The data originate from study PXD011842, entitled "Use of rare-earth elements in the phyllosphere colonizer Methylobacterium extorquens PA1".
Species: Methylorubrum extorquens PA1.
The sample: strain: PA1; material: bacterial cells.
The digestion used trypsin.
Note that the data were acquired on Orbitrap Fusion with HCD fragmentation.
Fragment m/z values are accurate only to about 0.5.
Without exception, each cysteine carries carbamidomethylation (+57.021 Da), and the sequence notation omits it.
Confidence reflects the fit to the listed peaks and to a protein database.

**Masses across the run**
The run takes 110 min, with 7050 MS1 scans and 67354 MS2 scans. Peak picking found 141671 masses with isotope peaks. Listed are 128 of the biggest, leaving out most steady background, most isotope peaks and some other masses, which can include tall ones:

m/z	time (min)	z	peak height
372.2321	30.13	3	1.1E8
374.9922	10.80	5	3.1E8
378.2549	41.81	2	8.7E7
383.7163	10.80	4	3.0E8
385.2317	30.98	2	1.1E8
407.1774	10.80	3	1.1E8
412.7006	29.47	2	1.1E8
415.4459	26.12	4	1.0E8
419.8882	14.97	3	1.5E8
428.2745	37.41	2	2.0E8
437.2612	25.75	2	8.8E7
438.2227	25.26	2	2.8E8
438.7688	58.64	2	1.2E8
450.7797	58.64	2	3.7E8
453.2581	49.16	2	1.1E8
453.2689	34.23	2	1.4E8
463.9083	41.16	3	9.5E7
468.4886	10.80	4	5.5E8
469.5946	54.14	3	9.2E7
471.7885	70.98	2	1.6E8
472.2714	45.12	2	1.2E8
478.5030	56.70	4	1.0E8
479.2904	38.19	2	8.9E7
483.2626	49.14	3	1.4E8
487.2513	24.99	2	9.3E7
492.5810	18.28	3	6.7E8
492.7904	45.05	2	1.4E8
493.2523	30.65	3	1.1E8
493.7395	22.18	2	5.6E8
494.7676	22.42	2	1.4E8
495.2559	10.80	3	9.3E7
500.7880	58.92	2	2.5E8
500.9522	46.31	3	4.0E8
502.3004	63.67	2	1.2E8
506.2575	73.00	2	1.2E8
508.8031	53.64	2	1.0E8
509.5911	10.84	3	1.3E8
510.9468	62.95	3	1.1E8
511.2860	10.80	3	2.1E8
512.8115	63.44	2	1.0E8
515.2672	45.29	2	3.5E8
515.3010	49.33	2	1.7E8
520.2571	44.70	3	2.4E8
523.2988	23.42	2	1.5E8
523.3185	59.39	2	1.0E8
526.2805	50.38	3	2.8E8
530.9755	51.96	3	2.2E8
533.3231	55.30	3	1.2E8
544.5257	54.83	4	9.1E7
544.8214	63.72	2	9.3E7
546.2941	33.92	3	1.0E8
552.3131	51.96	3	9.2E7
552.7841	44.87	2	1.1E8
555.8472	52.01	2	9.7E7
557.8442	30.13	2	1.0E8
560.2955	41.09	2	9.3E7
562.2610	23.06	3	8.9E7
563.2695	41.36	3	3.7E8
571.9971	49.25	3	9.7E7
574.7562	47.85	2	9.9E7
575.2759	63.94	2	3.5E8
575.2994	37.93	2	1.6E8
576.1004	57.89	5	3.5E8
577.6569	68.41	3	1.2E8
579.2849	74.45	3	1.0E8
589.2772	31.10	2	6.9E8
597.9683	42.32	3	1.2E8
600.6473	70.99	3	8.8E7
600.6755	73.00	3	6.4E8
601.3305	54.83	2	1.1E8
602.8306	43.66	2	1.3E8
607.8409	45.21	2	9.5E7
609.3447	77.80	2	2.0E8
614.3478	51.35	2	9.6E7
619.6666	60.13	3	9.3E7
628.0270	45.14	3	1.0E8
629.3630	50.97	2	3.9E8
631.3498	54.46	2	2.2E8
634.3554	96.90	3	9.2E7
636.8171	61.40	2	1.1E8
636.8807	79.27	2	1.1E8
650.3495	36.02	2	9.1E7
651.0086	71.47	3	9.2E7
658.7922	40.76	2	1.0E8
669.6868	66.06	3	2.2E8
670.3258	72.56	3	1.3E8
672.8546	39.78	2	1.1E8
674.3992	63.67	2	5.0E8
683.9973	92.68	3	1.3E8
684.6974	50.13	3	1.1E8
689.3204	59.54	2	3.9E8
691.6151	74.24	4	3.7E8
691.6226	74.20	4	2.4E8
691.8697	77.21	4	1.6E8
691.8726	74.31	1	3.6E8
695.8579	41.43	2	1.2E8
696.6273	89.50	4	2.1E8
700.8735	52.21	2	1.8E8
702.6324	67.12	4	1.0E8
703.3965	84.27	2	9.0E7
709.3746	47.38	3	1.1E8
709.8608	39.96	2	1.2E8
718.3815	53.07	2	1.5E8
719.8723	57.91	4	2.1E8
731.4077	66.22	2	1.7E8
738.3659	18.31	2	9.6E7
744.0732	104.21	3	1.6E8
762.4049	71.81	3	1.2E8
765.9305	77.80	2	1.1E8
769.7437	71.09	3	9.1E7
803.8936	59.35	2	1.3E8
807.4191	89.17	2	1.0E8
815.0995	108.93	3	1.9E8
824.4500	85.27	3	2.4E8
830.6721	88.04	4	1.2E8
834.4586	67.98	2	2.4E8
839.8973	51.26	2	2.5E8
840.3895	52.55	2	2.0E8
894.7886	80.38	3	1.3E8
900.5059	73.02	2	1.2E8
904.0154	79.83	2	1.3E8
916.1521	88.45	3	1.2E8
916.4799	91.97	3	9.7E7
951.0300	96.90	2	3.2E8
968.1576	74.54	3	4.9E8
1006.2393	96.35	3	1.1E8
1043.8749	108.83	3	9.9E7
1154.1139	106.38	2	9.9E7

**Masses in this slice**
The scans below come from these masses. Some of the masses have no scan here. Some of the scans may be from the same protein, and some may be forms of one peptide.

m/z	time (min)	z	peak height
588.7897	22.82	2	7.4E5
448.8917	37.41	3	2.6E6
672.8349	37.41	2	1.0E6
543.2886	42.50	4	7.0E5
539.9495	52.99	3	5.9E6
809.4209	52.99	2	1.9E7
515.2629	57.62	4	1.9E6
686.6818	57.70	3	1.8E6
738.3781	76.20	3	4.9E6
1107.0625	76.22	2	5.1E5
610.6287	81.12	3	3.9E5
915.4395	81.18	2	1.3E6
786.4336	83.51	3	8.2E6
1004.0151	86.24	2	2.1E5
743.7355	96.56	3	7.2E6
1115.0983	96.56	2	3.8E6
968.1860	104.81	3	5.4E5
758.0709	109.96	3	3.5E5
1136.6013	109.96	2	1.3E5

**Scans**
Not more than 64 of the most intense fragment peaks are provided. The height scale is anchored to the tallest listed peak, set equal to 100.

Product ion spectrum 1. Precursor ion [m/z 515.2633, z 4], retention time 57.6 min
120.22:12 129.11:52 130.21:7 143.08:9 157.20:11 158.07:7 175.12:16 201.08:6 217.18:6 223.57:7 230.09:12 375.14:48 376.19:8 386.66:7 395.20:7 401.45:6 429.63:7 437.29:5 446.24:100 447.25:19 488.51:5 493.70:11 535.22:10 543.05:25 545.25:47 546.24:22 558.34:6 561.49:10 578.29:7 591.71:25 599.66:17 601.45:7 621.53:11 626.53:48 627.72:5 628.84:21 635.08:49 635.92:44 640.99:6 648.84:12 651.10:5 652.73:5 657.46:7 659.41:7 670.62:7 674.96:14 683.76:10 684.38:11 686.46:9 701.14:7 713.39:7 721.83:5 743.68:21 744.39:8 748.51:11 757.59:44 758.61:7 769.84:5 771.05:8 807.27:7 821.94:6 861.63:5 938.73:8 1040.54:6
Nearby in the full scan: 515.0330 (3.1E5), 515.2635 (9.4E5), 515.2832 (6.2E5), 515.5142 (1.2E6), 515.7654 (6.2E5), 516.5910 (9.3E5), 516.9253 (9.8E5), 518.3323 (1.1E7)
Rank 1: TKEYEDRFLSPFVAAER [high]
Labelled peaks: 175.12 is y1, 223.57 is y4(2+), 230.09 is b2, 375.14 is y3, 376.19 is y3+i, 446.24 is y4, 447.25 is y4+i, 535.22 is b8(2+), 545.25 is y5, 546.24 is y5+i, 591.71 is b9(2+), 626.53 is b10-18(2+), 628.84 is b16(3+), 635.08 is b10(2+), 674.96 is b11-18(2+), 683.76 is b11(2+), 748.51 is b12-18(2+), 757.59 is b12(2+)

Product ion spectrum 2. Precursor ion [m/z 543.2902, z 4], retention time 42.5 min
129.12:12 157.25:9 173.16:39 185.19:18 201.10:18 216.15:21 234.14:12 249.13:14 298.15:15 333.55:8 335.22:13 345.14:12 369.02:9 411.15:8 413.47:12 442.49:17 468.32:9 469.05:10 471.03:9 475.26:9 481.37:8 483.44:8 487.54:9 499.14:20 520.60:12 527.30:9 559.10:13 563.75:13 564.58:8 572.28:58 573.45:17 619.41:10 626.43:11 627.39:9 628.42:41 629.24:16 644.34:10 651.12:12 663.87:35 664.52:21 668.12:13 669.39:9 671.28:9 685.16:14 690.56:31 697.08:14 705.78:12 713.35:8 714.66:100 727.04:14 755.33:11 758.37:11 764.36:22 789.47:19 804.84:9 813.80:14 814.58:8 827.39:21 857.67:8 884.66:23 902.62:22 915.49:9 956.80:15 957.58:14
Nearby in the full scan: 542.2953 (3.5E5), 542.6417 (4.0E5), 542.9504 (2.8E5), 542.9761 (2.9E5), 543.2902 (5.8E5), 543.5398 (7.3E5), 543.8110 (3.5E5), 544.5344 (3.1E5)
Rank 1: TVTNEVVTAEELGGAKVHTSK [high]
Labelled peaks: 129.12 is y1-18, 173.16 is a2, 201.10 is b2, 216.15 is y2-18, 234.14 is y2, 335.22 is y3, 499.14 is y10(2+), 527.30 is b5-18, 563.75 is y11(2+), 628.42 is y12(2+), 644.34 is b6, 663.87 is y13(2+), 690.56 is y20(3+), 714.66 is y14(2+), 813.80 is y16(2+), 827.39 is y8, 884.66 is y9, 915.49 is b9

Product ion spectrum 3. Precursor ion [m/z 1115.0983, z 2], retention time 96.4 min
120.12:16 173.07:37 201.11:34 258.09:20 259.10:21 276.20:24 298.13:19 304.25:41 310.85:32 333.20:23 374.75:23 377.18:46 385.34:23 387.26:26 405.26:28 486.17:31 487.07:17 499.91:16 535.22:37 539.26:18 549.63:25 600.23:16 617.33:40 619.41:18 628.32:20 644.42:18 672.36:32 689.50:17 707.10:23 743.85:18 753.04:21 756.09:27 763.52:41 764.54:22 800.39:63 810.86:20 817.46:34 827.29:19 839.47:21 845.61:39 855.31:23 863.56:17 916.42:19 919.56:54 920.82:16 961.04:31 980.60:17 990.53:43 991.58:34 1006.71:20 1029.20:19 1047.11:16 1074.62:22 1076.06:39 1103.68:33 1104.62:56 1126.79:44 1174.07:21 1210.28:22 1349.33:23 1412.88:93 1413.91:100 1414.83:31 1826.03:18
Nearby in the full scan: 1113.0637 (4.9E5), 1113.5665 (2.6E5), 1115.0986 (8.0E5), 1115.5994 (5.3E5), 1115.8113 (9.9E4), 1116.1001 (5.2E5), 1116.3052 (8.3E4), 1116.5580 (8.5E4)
Rank 1: TVGFVANQPLVLAGVLDSDASR [high]
Labelled peaks: 120.12 is imm(F), 173.07 is a2, 201.11 is b2, 258.09 is b3, 333.20 is y3, 387.26 is b4-18, 405.26 is b4, 535.22 is y5, 672.36 is b7-17, 689.50 is b7, 707.10 is y14(2+), 763.52 is y7, 764.54 is y7+i, 800.39 is b8-17, 817.46 is b8, 863.56 is y17(2+), 919.56 is y9, 990.53 is y10, 991.58 is y10+i, 1103.68 is y11, 1126.79 is b11, 1412.88 is y14, 1413.91 is y14+i

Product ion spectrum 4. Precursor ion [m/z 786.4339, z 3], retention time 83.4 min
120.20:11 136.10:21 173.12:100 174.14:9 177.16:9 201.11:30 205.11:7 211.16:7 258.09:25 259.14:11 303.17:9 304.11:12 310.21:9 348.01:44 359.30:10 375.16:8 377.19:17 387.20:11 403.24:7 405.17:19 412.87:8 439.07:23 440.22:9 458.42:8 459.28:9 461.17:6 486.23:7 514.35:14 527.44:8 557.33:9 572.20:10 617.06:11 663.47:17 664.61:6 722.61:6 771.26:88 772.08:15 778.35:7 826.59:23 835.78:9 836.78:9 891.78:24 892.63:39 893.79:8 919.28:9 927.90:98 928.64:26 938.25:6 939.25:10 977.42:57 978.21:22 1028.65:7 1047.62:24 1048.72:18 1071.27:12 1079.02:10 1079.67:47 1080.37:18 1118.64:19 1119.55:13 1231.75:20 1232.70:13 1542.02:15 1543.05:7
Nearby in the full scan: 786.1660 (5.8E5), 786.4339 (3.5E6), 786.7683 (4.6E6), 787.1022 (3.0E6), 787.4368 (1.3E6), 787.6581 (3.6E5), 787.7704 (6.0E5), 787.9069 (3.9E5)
Relative to scan 3, this peptide measures about 128.10 Da heavier. Shared peaks include scan 3's b2, b3 and b4. Moved by the same mass: scan 3's y3 to 461.17 (y4 here), y5 to 663.47 (y6 here), y9 to 1047.62 (y10 here), y10 to 1118.64 (y11 here), y11 to 1231.75 (y12 here).
Rank 1: TVGFVANQPLVLAGVLDSDASRK [high]
Labelled peaks: 120.20 is imm(F), 173.12 is a2, 201.11 is b2, 258.09 is b3, 303.17 is y2, 377.19 is a4, 387.20 is b4-18, 405.17 is b4, 461.17 is y4, 486.23 is b5-18, 514.35 is b10(2+) or y15(3+), 557.33 is b6-18 or y16(3+), 663.47 is y6, 664.61 is y6+i, 722.61 is y14(2+), 771.26 is y15(2+), 778.35 is y7, 927.90 is y18(2+), 977.42 is y19(2+), 1047.62 is y10, 1048.72 is y10+i, 1079.02 is y21(2+), 1118.64 is y11, 1119.55 is y11+i, 1231.75 is y12, 1232.70 is y12+i

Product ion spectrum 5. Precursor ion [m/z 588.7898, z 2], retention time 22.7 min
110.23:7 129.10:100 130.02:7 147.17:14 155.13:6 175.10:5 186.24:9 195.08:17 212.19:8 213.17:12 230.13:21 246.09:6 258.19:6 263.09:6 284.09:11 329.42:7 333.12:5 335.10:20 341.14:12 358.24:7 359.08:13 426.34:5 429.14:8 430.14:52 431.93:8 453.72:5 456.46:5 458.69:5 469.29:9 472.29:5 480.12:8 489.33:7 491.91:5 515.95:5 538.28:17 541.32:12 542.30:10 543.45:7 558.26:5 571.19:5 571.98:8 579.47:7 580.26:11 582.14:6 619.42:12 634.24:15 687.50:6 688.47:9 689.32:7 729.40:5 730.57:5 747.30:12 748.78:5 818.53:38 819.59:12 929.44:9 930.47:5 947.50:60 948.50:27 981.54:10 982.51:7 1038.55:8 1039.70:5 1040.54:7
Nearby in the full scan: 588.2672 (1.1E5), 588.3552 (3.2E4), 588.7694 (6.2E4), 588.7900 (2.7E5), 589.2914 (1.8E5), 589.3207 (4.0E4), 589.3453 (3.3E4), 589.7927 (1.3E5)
Rank 1: TKEMEQPWK [high]
Labelled peaks: 129.10 is y1-18, 147.17 is y1, 212.19 is b2-18, 213.17 is b2-17, 230.13 is b2, 333.12 is y2, 341.14 is b3-18, 359.08 is b3, 430.14 is y3, 472.29 is b4-18, 538.28 is y8(2+), 541.32 is y4-17, 558.26 is y4, 619.42 is b5, 687.50 is y5, 729.40 is b6-18, 747.30 is b6, 818.53 is y6, 819.59 is y6+i, 929.44 is y7-18, 947.50 is y7, 948.50 is y7+i

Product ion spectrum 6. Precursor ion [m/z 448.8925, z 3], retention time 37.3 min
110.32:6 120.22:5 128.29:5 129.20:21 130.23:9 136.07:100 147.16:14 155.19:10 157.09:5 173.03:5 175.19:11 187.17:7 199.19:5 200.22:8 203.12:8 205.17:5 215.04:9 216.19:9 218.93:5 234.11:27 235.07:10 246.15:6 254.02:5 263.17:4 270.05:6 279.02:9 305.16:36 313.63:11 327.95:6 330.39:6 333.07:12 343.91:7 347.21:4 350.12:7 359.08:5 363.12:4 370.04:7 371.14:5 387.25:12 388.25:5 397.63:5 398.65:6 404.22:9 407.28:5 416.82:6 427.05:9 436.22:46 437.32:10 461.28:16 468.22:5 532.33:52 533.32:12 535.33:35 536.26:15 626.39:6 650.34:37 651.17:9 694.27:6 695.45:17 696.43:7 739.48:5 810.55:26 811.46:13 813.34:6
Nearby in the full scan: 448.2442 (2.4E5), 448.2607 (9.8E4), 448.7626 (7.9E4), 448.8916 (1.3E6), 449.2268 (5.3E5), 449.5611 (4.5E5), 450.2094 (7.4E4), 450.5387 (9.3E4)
Rank 1: KAFGGAYDVMASK [high]
Labelled peaks: 120.22 is imm(F), 129.20 is y1-18, 136.07 is imm(Y), 147.16 is y1, 200.22 is b2, 234.11 is y2, 305.16 is y3, 347.21 is b3, 387.25 is b4-17, 404.22 is b4, 407.28 is y7(2+), 436.22 is y4, 437.32 is y4+i, 461.28 is b5, 532.33 is b6, 533.32 is b6+i, 535.33 is y5, 536.26 is y5+i, 650.34 is y6, 651.17 is y6+i, 695.45 is b7, 696.43 is b7+i, 810.55 is b8, 811.46 is b8+i, 813.34 is y7

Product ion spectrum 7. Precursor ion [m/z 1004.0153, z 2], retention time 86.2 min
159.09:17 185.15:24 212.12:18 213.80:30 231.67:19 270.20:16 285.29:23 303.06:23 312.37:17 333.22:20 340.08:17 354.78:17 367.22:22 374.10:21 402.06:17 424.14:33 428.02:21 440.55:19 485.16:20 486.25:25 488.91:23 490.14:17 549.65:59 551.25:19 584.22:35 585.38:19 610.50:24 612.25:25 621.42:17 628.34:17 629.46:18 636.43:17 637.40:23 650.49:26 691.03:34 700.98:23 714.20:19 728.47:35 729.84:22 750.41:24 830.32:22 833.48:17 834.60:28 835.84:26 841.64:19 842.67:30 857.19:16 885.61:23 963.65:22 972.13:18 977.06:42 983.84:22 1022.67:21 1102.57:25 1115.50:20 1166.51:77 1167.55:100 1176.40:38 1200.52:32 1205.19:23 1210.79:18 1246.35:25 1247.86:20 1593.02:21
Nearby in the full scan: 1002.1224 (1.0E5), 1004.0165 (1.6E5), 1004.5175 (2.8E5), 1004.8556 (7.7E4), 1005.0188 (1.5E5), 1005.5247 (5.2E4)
Rank 1: unidentified

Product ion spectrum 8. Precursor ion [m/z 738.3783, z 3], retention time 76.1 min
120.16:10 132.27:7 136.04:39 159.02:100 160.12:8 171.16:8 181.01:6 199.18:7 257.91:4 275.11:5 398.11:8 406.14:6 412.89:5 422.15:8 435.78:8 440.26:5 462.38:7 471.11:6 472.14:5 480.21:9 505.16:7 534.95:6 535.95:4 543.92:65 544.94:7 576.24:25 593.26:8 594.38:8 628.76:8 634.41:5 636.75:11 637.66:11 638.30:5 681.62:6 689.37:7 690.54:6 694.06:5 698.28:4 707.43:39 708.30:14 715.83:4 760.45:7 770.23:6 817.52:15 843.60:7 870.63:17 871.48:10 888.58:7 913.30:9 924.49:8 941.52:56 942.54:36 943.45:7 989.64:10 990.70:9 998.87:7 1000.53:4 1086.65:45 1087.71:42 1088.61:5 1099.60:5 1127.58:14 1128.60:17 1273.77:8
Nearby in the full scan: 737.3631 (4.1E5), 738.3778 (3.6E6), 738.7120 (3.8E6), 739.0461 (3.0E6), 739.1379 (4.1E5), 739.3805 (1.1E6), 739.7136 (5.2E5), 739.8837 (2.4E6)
Rank 1: HVGADLNYAWPTAQIAVMGAK [high]
Labelled peaks: 136.04 is imm(Y), 159.02 is imm(W), 275.11 is y3, 406.14 is y4, 435.78 is b8(2+), 480.21 is b5, 534.95 is y11-18(2+), 543.92 is y11(2+), 576.24 is y6, 593.26 is b6, 636.75 is y12(2+), 707.43 is b7, 708.30 is b7+i, 817.52 is y8, 870.63 is y9-18 or b8, 888.58 is y9, 924.49 is b9-17, 941.52 is b9, 942.54 is b9+i, 989.64 is y10, 1086.65 is y11, 1127.58 is b10

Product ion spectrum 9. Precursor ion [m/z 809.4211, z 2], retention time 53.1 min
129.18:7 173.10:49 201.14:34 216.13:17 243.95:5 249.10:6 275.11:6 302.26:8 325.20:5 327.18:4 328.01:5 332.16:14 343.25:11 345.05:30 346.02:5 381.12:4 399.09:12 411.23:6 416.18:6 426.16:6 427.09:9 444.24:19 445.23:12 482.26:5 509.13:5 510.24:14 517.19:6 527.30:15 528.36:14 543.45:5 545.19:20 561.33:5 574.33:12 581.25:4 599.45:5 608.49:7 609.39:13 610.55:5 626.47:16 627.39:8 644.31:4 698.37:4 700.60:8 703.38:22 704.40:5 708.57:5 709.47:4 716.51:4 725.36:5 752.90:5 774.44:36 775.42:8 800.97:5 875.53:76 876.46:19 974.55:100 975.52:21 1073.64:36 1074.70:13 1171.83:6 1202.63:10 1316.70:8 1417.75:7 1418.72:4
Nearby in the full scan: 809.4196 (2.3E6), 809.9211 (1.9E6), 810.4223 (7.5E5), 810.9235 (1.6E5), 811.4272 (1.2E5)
Against scan 2, this peptide measures about 552.30 Da lighter. Recurring here: scan 2's b2 and b6. Moved by the same mass: scan 2's y8 to 275.11 (y3 here), y9 to 332.16 (y4 here).
Rank 1: TVTNEVVTAEELGGAK [high]
Labelled peaks: 129.18 is y1-18, 173.10 is a2, 201.14 is b2, 275.11 is y3, 302.26 is b3, 332.16 is y4, 399.09 is b4-17, 416.18 is b4, 517.19 is a5, 527.30 is b5-18, 545.19 is b5, 574.33 is y6, 626.47 is b6-18, 644.31 is b6, 700.60 is y14-18(2+), 703.38 is y7, 704.40 is y7+i, 725.36 is b7-18, 774.44 is y8, 775.42 is y8+i, 875.53 is y9, 876.46 is y9+i, 974.55 is y10, 975.52 is y10+i, 1073.64 is y11, 1074.70 is y11+i, 1202.63 is y12, 1316.70 is y13, 1417.75 is y14, 1418.72 is y14+i

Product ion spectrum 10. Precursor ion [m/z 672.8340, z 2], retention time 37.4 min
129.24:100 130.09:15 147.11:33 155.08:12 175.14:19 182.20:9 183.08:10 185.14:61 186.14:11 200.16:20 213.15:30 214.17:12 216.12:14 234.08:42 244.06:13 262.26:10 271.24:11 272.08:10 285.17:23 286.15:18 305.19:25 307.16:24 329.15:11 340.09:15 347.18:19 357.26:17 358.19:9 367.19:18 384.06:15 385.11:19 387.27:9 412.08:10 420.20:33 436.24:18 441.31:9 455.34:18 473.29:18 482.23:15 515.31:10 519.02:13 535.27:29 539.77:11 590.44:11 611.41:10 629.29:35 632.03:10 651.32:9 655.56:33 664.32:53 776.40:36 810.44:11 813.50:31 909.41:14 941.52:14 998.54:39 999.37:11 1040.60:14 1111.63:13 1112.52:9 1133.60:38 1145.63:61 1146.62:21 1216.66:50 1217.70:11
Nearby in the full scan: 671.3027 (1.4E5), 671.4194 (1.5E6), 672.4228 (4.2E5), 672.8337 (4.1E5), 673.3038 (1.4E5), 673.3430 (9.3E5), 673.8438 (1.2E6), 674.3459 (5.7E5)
Same neutral mass as scan 6, at another charge and at about the same time. The peaks in common include scan 6's b3, b8, y1, y2, y3, y4, y5 and y7.
Rank 1: KAFGGAYDVMASK [high]
Labelled peaks: 129.24 is y1-18, 147.11 is y1, 182.20 is b2-18, 183.08 is b2-17, 200.16 is b2, 216.12 is y2-18, 234.08 is y2, 305.19 is y3, 329.15 is b3-18, 347.18 is b3, 387.27 is b4-17, 436.24 is y4, 515.31 is b6-17, 535.27 is y5, 664.32 is prec-18(2+), 810.44 is b8, 813.50 is y7, 909.41 is b9, 941.52 is y9, 998.54 is y10, 999.37 is y10+i, 1040.60 is b10, 1111.63 is b11, 1112.52 is b11+i, 1145.63 is y11, 1146.62 is y11+i, 1216.66 is y12, 1217.70 is y12+i

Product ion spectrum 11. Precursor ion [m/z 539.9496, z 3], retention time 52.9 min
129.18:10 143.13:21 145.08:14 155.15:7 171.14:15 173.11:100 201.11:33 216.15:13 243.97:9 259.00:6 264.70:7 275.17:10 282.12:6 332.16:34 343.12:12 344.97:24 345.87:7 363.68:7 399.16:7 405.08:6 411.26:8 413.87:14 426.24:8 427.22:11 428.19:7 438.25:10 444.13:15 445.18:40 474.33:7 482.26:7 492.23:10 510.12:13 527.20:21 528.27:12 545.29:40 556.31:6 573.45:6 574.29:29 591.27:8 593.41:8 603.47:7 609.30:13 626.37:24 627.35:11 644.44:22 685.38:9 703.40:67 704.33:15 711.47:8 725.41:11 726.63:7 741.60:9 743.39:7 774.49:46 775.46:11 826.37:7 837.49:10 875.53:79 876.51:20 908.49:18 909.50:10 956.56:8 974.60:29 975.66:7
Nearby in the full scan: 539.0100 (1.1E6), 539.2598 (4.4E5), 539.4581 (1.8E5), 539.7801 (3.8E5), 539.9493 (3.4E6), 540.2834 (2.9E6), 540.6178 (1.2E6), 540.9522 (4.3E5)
Same neutral mass as scan 9, in a different charge state and at about the same time. The peaks in common include scan 9's b6, y3, y4, y6, y7, y8, y9 and y10.
Rank 1: TVTNEVVTAEELGGAK [high]
Labelled peaks: 129.18 is y1-18, 173.11 is a2, 201.11 is b2, 275.17 is y3, 332.16 is y4, 399.16 is b4-17, 413.87 is b8-18(2+), 427.22 is y5-18, 438.25 is y9(2+), 445.18 is y5, 527.20 is b5-18, 545.29 is b5, 556.31 is y6-18, 574.29 is y6, 626.37 is b6-18, 644.44 is b6, 685.38 is y7-18, 703.40 is y7, 704.33 is y7+i, 725.41 is b7-18, 743.39 is b7, 774.49 is y8, 775.46 is y8+i, 826.37 is b8-18, 875.53 is y9, 876.51 is y9+i, 956.56 is y10-18, 974.60 is y10, 975.66 is y10+i

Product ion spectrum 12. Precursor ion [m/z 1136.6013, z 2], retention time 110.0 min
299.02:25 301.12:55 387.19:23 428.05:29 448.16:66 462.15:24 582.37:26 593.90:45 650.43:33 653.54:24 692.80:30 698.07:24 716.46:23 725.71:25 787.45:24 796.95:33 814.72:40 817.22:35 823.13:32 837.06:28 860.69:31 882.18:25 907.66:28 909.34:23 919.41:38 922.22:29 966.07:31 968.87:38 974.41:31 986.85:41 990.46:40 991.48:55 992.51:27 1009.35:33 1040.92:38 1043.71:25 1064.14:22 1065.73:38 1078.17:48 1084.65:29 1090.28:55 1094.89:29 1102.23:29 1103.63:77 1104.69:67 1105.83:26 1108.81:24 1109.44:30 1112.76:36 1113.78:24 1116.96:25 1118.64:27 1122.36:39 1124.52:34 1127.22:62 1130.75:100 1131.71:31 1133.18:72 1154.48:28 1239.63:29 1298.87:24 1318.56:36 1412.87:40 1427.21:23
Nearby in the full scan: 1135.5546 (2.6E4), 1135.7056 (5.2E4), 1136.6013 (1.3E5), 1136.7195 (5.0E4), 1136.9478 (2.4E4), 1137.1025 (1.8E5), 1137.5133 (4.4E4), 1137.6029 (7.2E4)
Rank 1: [Carbamyl]-TVGFVANQPLVLAGVLDSDASR [very low]
Labelled peaks: 301.12 is b3, 448.16 is y4 or b4, 650.43 is y6, 698.07 is y14-18(2+), 919.41 is y9, 986.85 is y19(2+), 990.46 is y10, 1103.63 is y11, 1104.69 is y11+i, 1127.22 is prec-18(2+), 1412.87 is y14

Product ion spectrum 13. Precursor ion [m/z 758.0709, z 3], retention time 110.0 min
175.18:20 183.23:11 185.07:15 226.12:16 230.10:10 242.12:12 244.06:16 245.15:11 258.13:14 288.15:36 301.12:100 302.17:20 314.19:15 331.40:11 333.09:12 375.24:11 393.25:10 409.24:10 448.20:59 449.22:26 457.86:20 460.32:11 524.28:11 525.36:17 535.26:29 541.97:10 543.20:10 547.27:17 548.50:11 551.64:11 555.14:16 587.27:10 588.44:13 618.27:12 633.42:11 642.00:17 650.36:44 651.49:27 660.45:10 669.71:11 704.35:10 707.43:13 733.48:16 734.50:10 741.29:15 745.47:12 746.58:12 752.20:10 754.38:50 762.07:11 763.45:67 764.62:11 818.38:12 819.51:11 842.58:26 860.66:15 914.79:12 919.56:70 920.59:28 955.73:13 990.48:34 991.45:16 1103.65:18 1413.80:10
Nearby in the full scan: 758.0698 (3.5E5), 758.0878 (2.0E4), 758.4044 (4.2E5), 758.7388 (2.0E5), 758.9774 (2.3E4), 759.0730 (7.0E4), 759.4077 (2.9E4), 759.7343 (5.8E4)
Relative to scan 3, this peptide measures about 43.01 Da heavier. The peaks in common include scan 3's y3, y5, y7, y9, y10 and y11. Moved by the same mass: that scan's b3 to 301.12.
Rank 1: [Carbamyl]-TVGFVANQPLVLAGVLDSDASR [fairly high]
Labelled peaks: 175.18 is y1, 226.12 is b2-18, 244.06 is b2 or y2-18, 301.12 is b3, 333.09 is y3, 448.20 is y4 or b4, 460.32 is y9(2+), 535.26 is y5, 547.27 is b5, 618.27 is b6, 642.00 is b12(2+), 650.36 is y6, 704.35 is a7, 746.58 is b15-18(2+), 752.20 is prec-18(3+), 762.07 is y15-18(2+), 763.45 is y7, 764.62 is y7+i, 860.66 is b17-18(2+), 919.56 is y9, 920.59 is y9+i, 990.48 is y10, 991.45 is y10+i, 1103.65 is y11

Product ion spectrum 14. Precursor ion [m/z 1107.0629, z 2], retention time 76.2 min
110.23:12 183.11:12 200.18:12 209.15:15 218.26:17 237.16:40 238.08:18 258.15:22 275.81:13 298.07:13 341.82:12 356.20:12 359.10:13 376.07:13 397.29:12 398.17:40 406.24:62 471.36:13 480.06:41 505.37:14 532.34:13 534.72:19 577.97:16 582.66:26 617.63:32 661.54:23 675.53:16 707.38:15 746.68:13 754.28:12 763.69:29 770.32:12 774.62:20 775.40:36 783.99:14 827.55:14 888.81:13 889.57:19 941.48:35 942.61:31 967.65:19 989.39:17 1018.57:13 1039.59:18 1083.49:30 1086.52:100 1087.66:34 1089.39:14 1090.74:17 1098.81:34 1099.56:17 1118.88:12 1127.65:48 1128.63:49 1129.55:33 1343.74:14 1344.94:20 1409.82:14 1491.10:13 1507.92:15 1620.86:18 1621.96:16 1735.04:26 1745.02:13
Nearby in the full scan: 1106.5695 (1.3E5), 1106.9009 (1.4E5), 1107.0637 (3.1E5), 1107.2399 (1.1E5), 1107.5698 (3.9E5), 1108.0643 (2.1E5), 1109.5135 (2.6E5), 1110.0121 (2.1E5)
The same neutral mass as scan 8, in a different charge state and at about the same time. Shared peaks include scan 8's b5, b7, b9, b10, y4 and y11.
Rank 1: HVGADLNYAWPTAQIAVMGAK [high]
Labelled peaks: 200.18 is y2-18, 209.15 is a2, 218.26 is y2, 237.16 is b2, 258.15 is y3-17, 406.24 is y4, 480.06 is b5, 505.37 is y5, 707.38 is b7, 941.48 is b9, 989.39 is y10 or y19(2+), 1086.52 is y11, 1087.66 is y11+i, 1099.56 is a10, 1127.65 is b10, 1343.74 is y13, 1620.86 is y15, 1621.96 is y15+i

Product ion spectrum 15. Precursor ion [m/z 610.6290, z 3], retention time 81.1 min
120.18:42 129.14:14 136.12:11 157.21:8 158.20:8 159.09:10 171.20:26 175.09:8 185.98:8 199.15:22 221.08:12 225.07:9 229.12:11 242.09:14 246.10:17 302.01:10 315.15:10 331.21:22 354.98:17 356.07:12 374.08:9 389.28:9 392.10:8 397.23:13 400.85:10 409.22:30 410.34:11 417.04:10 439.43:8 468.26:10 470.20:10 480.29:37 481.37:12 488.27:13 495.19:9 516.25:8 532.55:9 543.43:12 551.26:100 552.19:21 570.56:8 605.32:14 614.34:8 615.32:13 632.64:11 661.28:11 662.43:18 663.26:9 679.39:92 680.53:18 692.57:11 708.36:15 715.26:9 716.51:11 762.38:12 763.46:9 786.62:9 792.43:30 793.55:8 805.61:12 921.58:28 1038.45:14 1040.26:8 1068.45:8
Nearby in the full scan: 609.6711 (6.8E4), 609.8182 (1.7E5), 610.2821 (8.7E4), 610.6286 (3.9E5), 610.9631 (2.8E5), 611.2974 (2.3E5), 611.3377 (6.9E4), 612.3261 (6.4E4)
Rank 1: VVDEGDFFEIQAAYAR [high]
Labelled peaks: 120.18 is imm(F), 136.12 is imm(Y), 171.20 is a2, 175.09 is y1, 199.15 is b2, 229.12 is y2-17, 246.10 is y2, 392.10 is y3-17, 409.22 is y3, 410.34 is y3+i, 480.29 is y4, 481.37 is y4+i, 551.26 is y5, 552.19 is y5+i, 615.32 is b6, 679.39 is y6, 680.53 is y6+i, 762.38 is b7, 792.43 is y7, 793.55 is y7+i, 921.58 is y8, 1038.45 is b9

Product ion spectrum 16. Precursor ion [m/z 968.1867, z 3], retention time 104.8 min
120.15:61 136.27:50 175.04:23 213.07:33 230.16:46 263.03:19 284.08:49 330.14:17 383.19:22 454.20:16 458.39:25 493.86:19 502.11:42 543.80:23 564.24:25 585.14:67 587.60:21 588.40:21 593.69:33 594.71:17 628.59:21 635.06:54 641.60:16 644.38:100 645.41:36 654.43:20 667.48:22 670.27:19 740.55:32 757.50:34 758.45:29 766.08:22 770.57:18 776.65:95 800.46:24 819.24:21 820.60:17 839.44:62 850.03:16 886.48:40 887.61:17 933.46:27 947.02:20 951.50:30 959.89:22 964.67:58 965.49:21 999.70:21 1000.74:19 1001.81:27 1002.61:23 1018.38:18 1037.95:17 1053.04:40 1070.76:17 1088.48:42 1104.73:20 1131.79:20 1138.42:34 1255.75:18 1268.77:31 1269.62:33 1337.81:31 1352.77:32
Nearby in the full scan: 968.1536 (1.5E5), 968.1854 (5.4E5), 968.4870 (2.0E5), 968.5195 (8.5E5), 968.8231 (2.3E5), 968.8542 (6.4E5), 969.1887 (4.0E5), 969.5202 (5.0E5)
Rank 1: MERPLLVYTTFPDAPTALEIGEALVR [high]
Labelled peaks: 120.15 is imm(F), 136.27 is imm(Y), 175.04 is y1, 458.39 is y4, 502.11 is b8(2+), 635.06 is y12(2+), 644.38 is y6, 645.41 is y6+i, 670.27 is y13(2+), 740.55 is b6, 757.50 is y7, 776.65 is y15(2+), 839.44 is b7, 850.03 is y16(2+), 886.48 is y8, 887.61 is y8+i, 951.50 is y18(2+), 999.70 is y9, 1070.76 is y10, 1138.42 is y21(2+), 1268.77 is y12

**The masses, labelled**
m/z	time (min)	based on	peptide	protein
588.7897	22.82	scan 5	TKEMEQPWK	Propionyl-CoA carboxylase beta chain (A0A1S1P9U8)
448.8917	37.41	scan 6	KAFGGAYDVMASK	Propionyl-CoA carboxylase beta chain (A0A1S1P9U8)
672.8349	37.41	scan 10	KAFGGAYDVMASK	Propionyl-CoA carboxylase beta chain (A0A1S1P9U8)
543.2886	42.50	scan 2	TVTNEVVTAEELGGAKVHTSK	Propionyl-CoA carboxylase beta chain (A0A1S1P9U8)
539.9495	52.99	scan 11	TVTNEVVTAEELGGAK	Propionyl-CoA carboxylase beta chain (A0A1S1P9U8)
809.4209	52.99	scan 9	TVTNEVVTAEELGGAK	Propionyl-CoA carboxylase beta chain (A0A1S1P9U8)
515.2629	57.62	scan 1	TKEYEDRFLSPFVAAER	Propionyl-CoA carboxylase beta chain (A0A1S1P9U8)
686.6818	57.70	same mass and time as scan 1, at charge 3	TKEYEDRFLSPFVAAER	Propionyl-CoA carboxylase beta chain (A0A1S1P9U8)
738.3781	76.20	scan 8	HVGADLNYAWPTAQIAVMGAK	Propionyl-CoA carboxylase beta chain (A0A1S1P9U8)
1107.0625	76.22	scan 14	HVGADLNYAWPTAQIAVMGAK	Propionyl-CoA carboxylase beta chain (A0A1S1P9U8)
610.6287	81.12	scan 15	VVDEGDFFEIQAAYAR	Propionyl-CoA carboxylase beta chain (A0A1S1P9U8)
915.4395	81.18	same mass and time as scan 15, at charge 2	VVDEGDFFEIQAAYAR	Propionyl-CoA carboxylase beta chain (A0A1S1P9U8)
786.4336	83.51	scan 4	TVGFVANQPLVLAGVLDSDASRK	Propionyl-CoA carboxylase beta chain (A0A1S1P9U8)
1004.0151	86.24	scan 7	unassigned	-
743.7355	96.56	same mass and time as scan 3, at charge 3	TVGFVANQPLVLAGVLDSDASR	Propionyl-CoA carboxylase beta chain (A0A1S1P9U8)
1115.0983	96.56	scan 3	TVGFVANQPLVLAGVLDSDASR	Propionyl-CoA carboxylase beta chain (A0A1S1P9U8)
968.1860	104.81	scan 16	MERPLLVYTTFPDAPTALEIGEALVR	Divalent-cation tolerance protein CutA (A0AAX3WJ15)
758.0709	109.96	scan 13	[Carbamyl]-TVGFVANQPLVLAGVLDSDASR	Propionyl-CoA carboxylase beta chain (A0A1S1P9U8)
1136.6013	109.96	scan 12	[Carbamyl]-TVGFVANQPLVLAGVLDSDASR (only a guess)	Propionyl-CoA carboxylase beta chain (A0A1S1P9U8), if the peptide is right

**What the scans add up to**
- Scans 1, 2, 3, 4, 5, 6, 8, 9, 10, 11, 13, 14 and 15: 9 peptides of Propionyl-CoA carboxylase beta chain (BK022_03445, A0A1S1P9U8, Methylorubrum extorquens). These scans cover residues 200-220, 290-305, 318-340, 400-433, 454-470 and 495-503 of its 510 residues. Scan 12 may belong here too.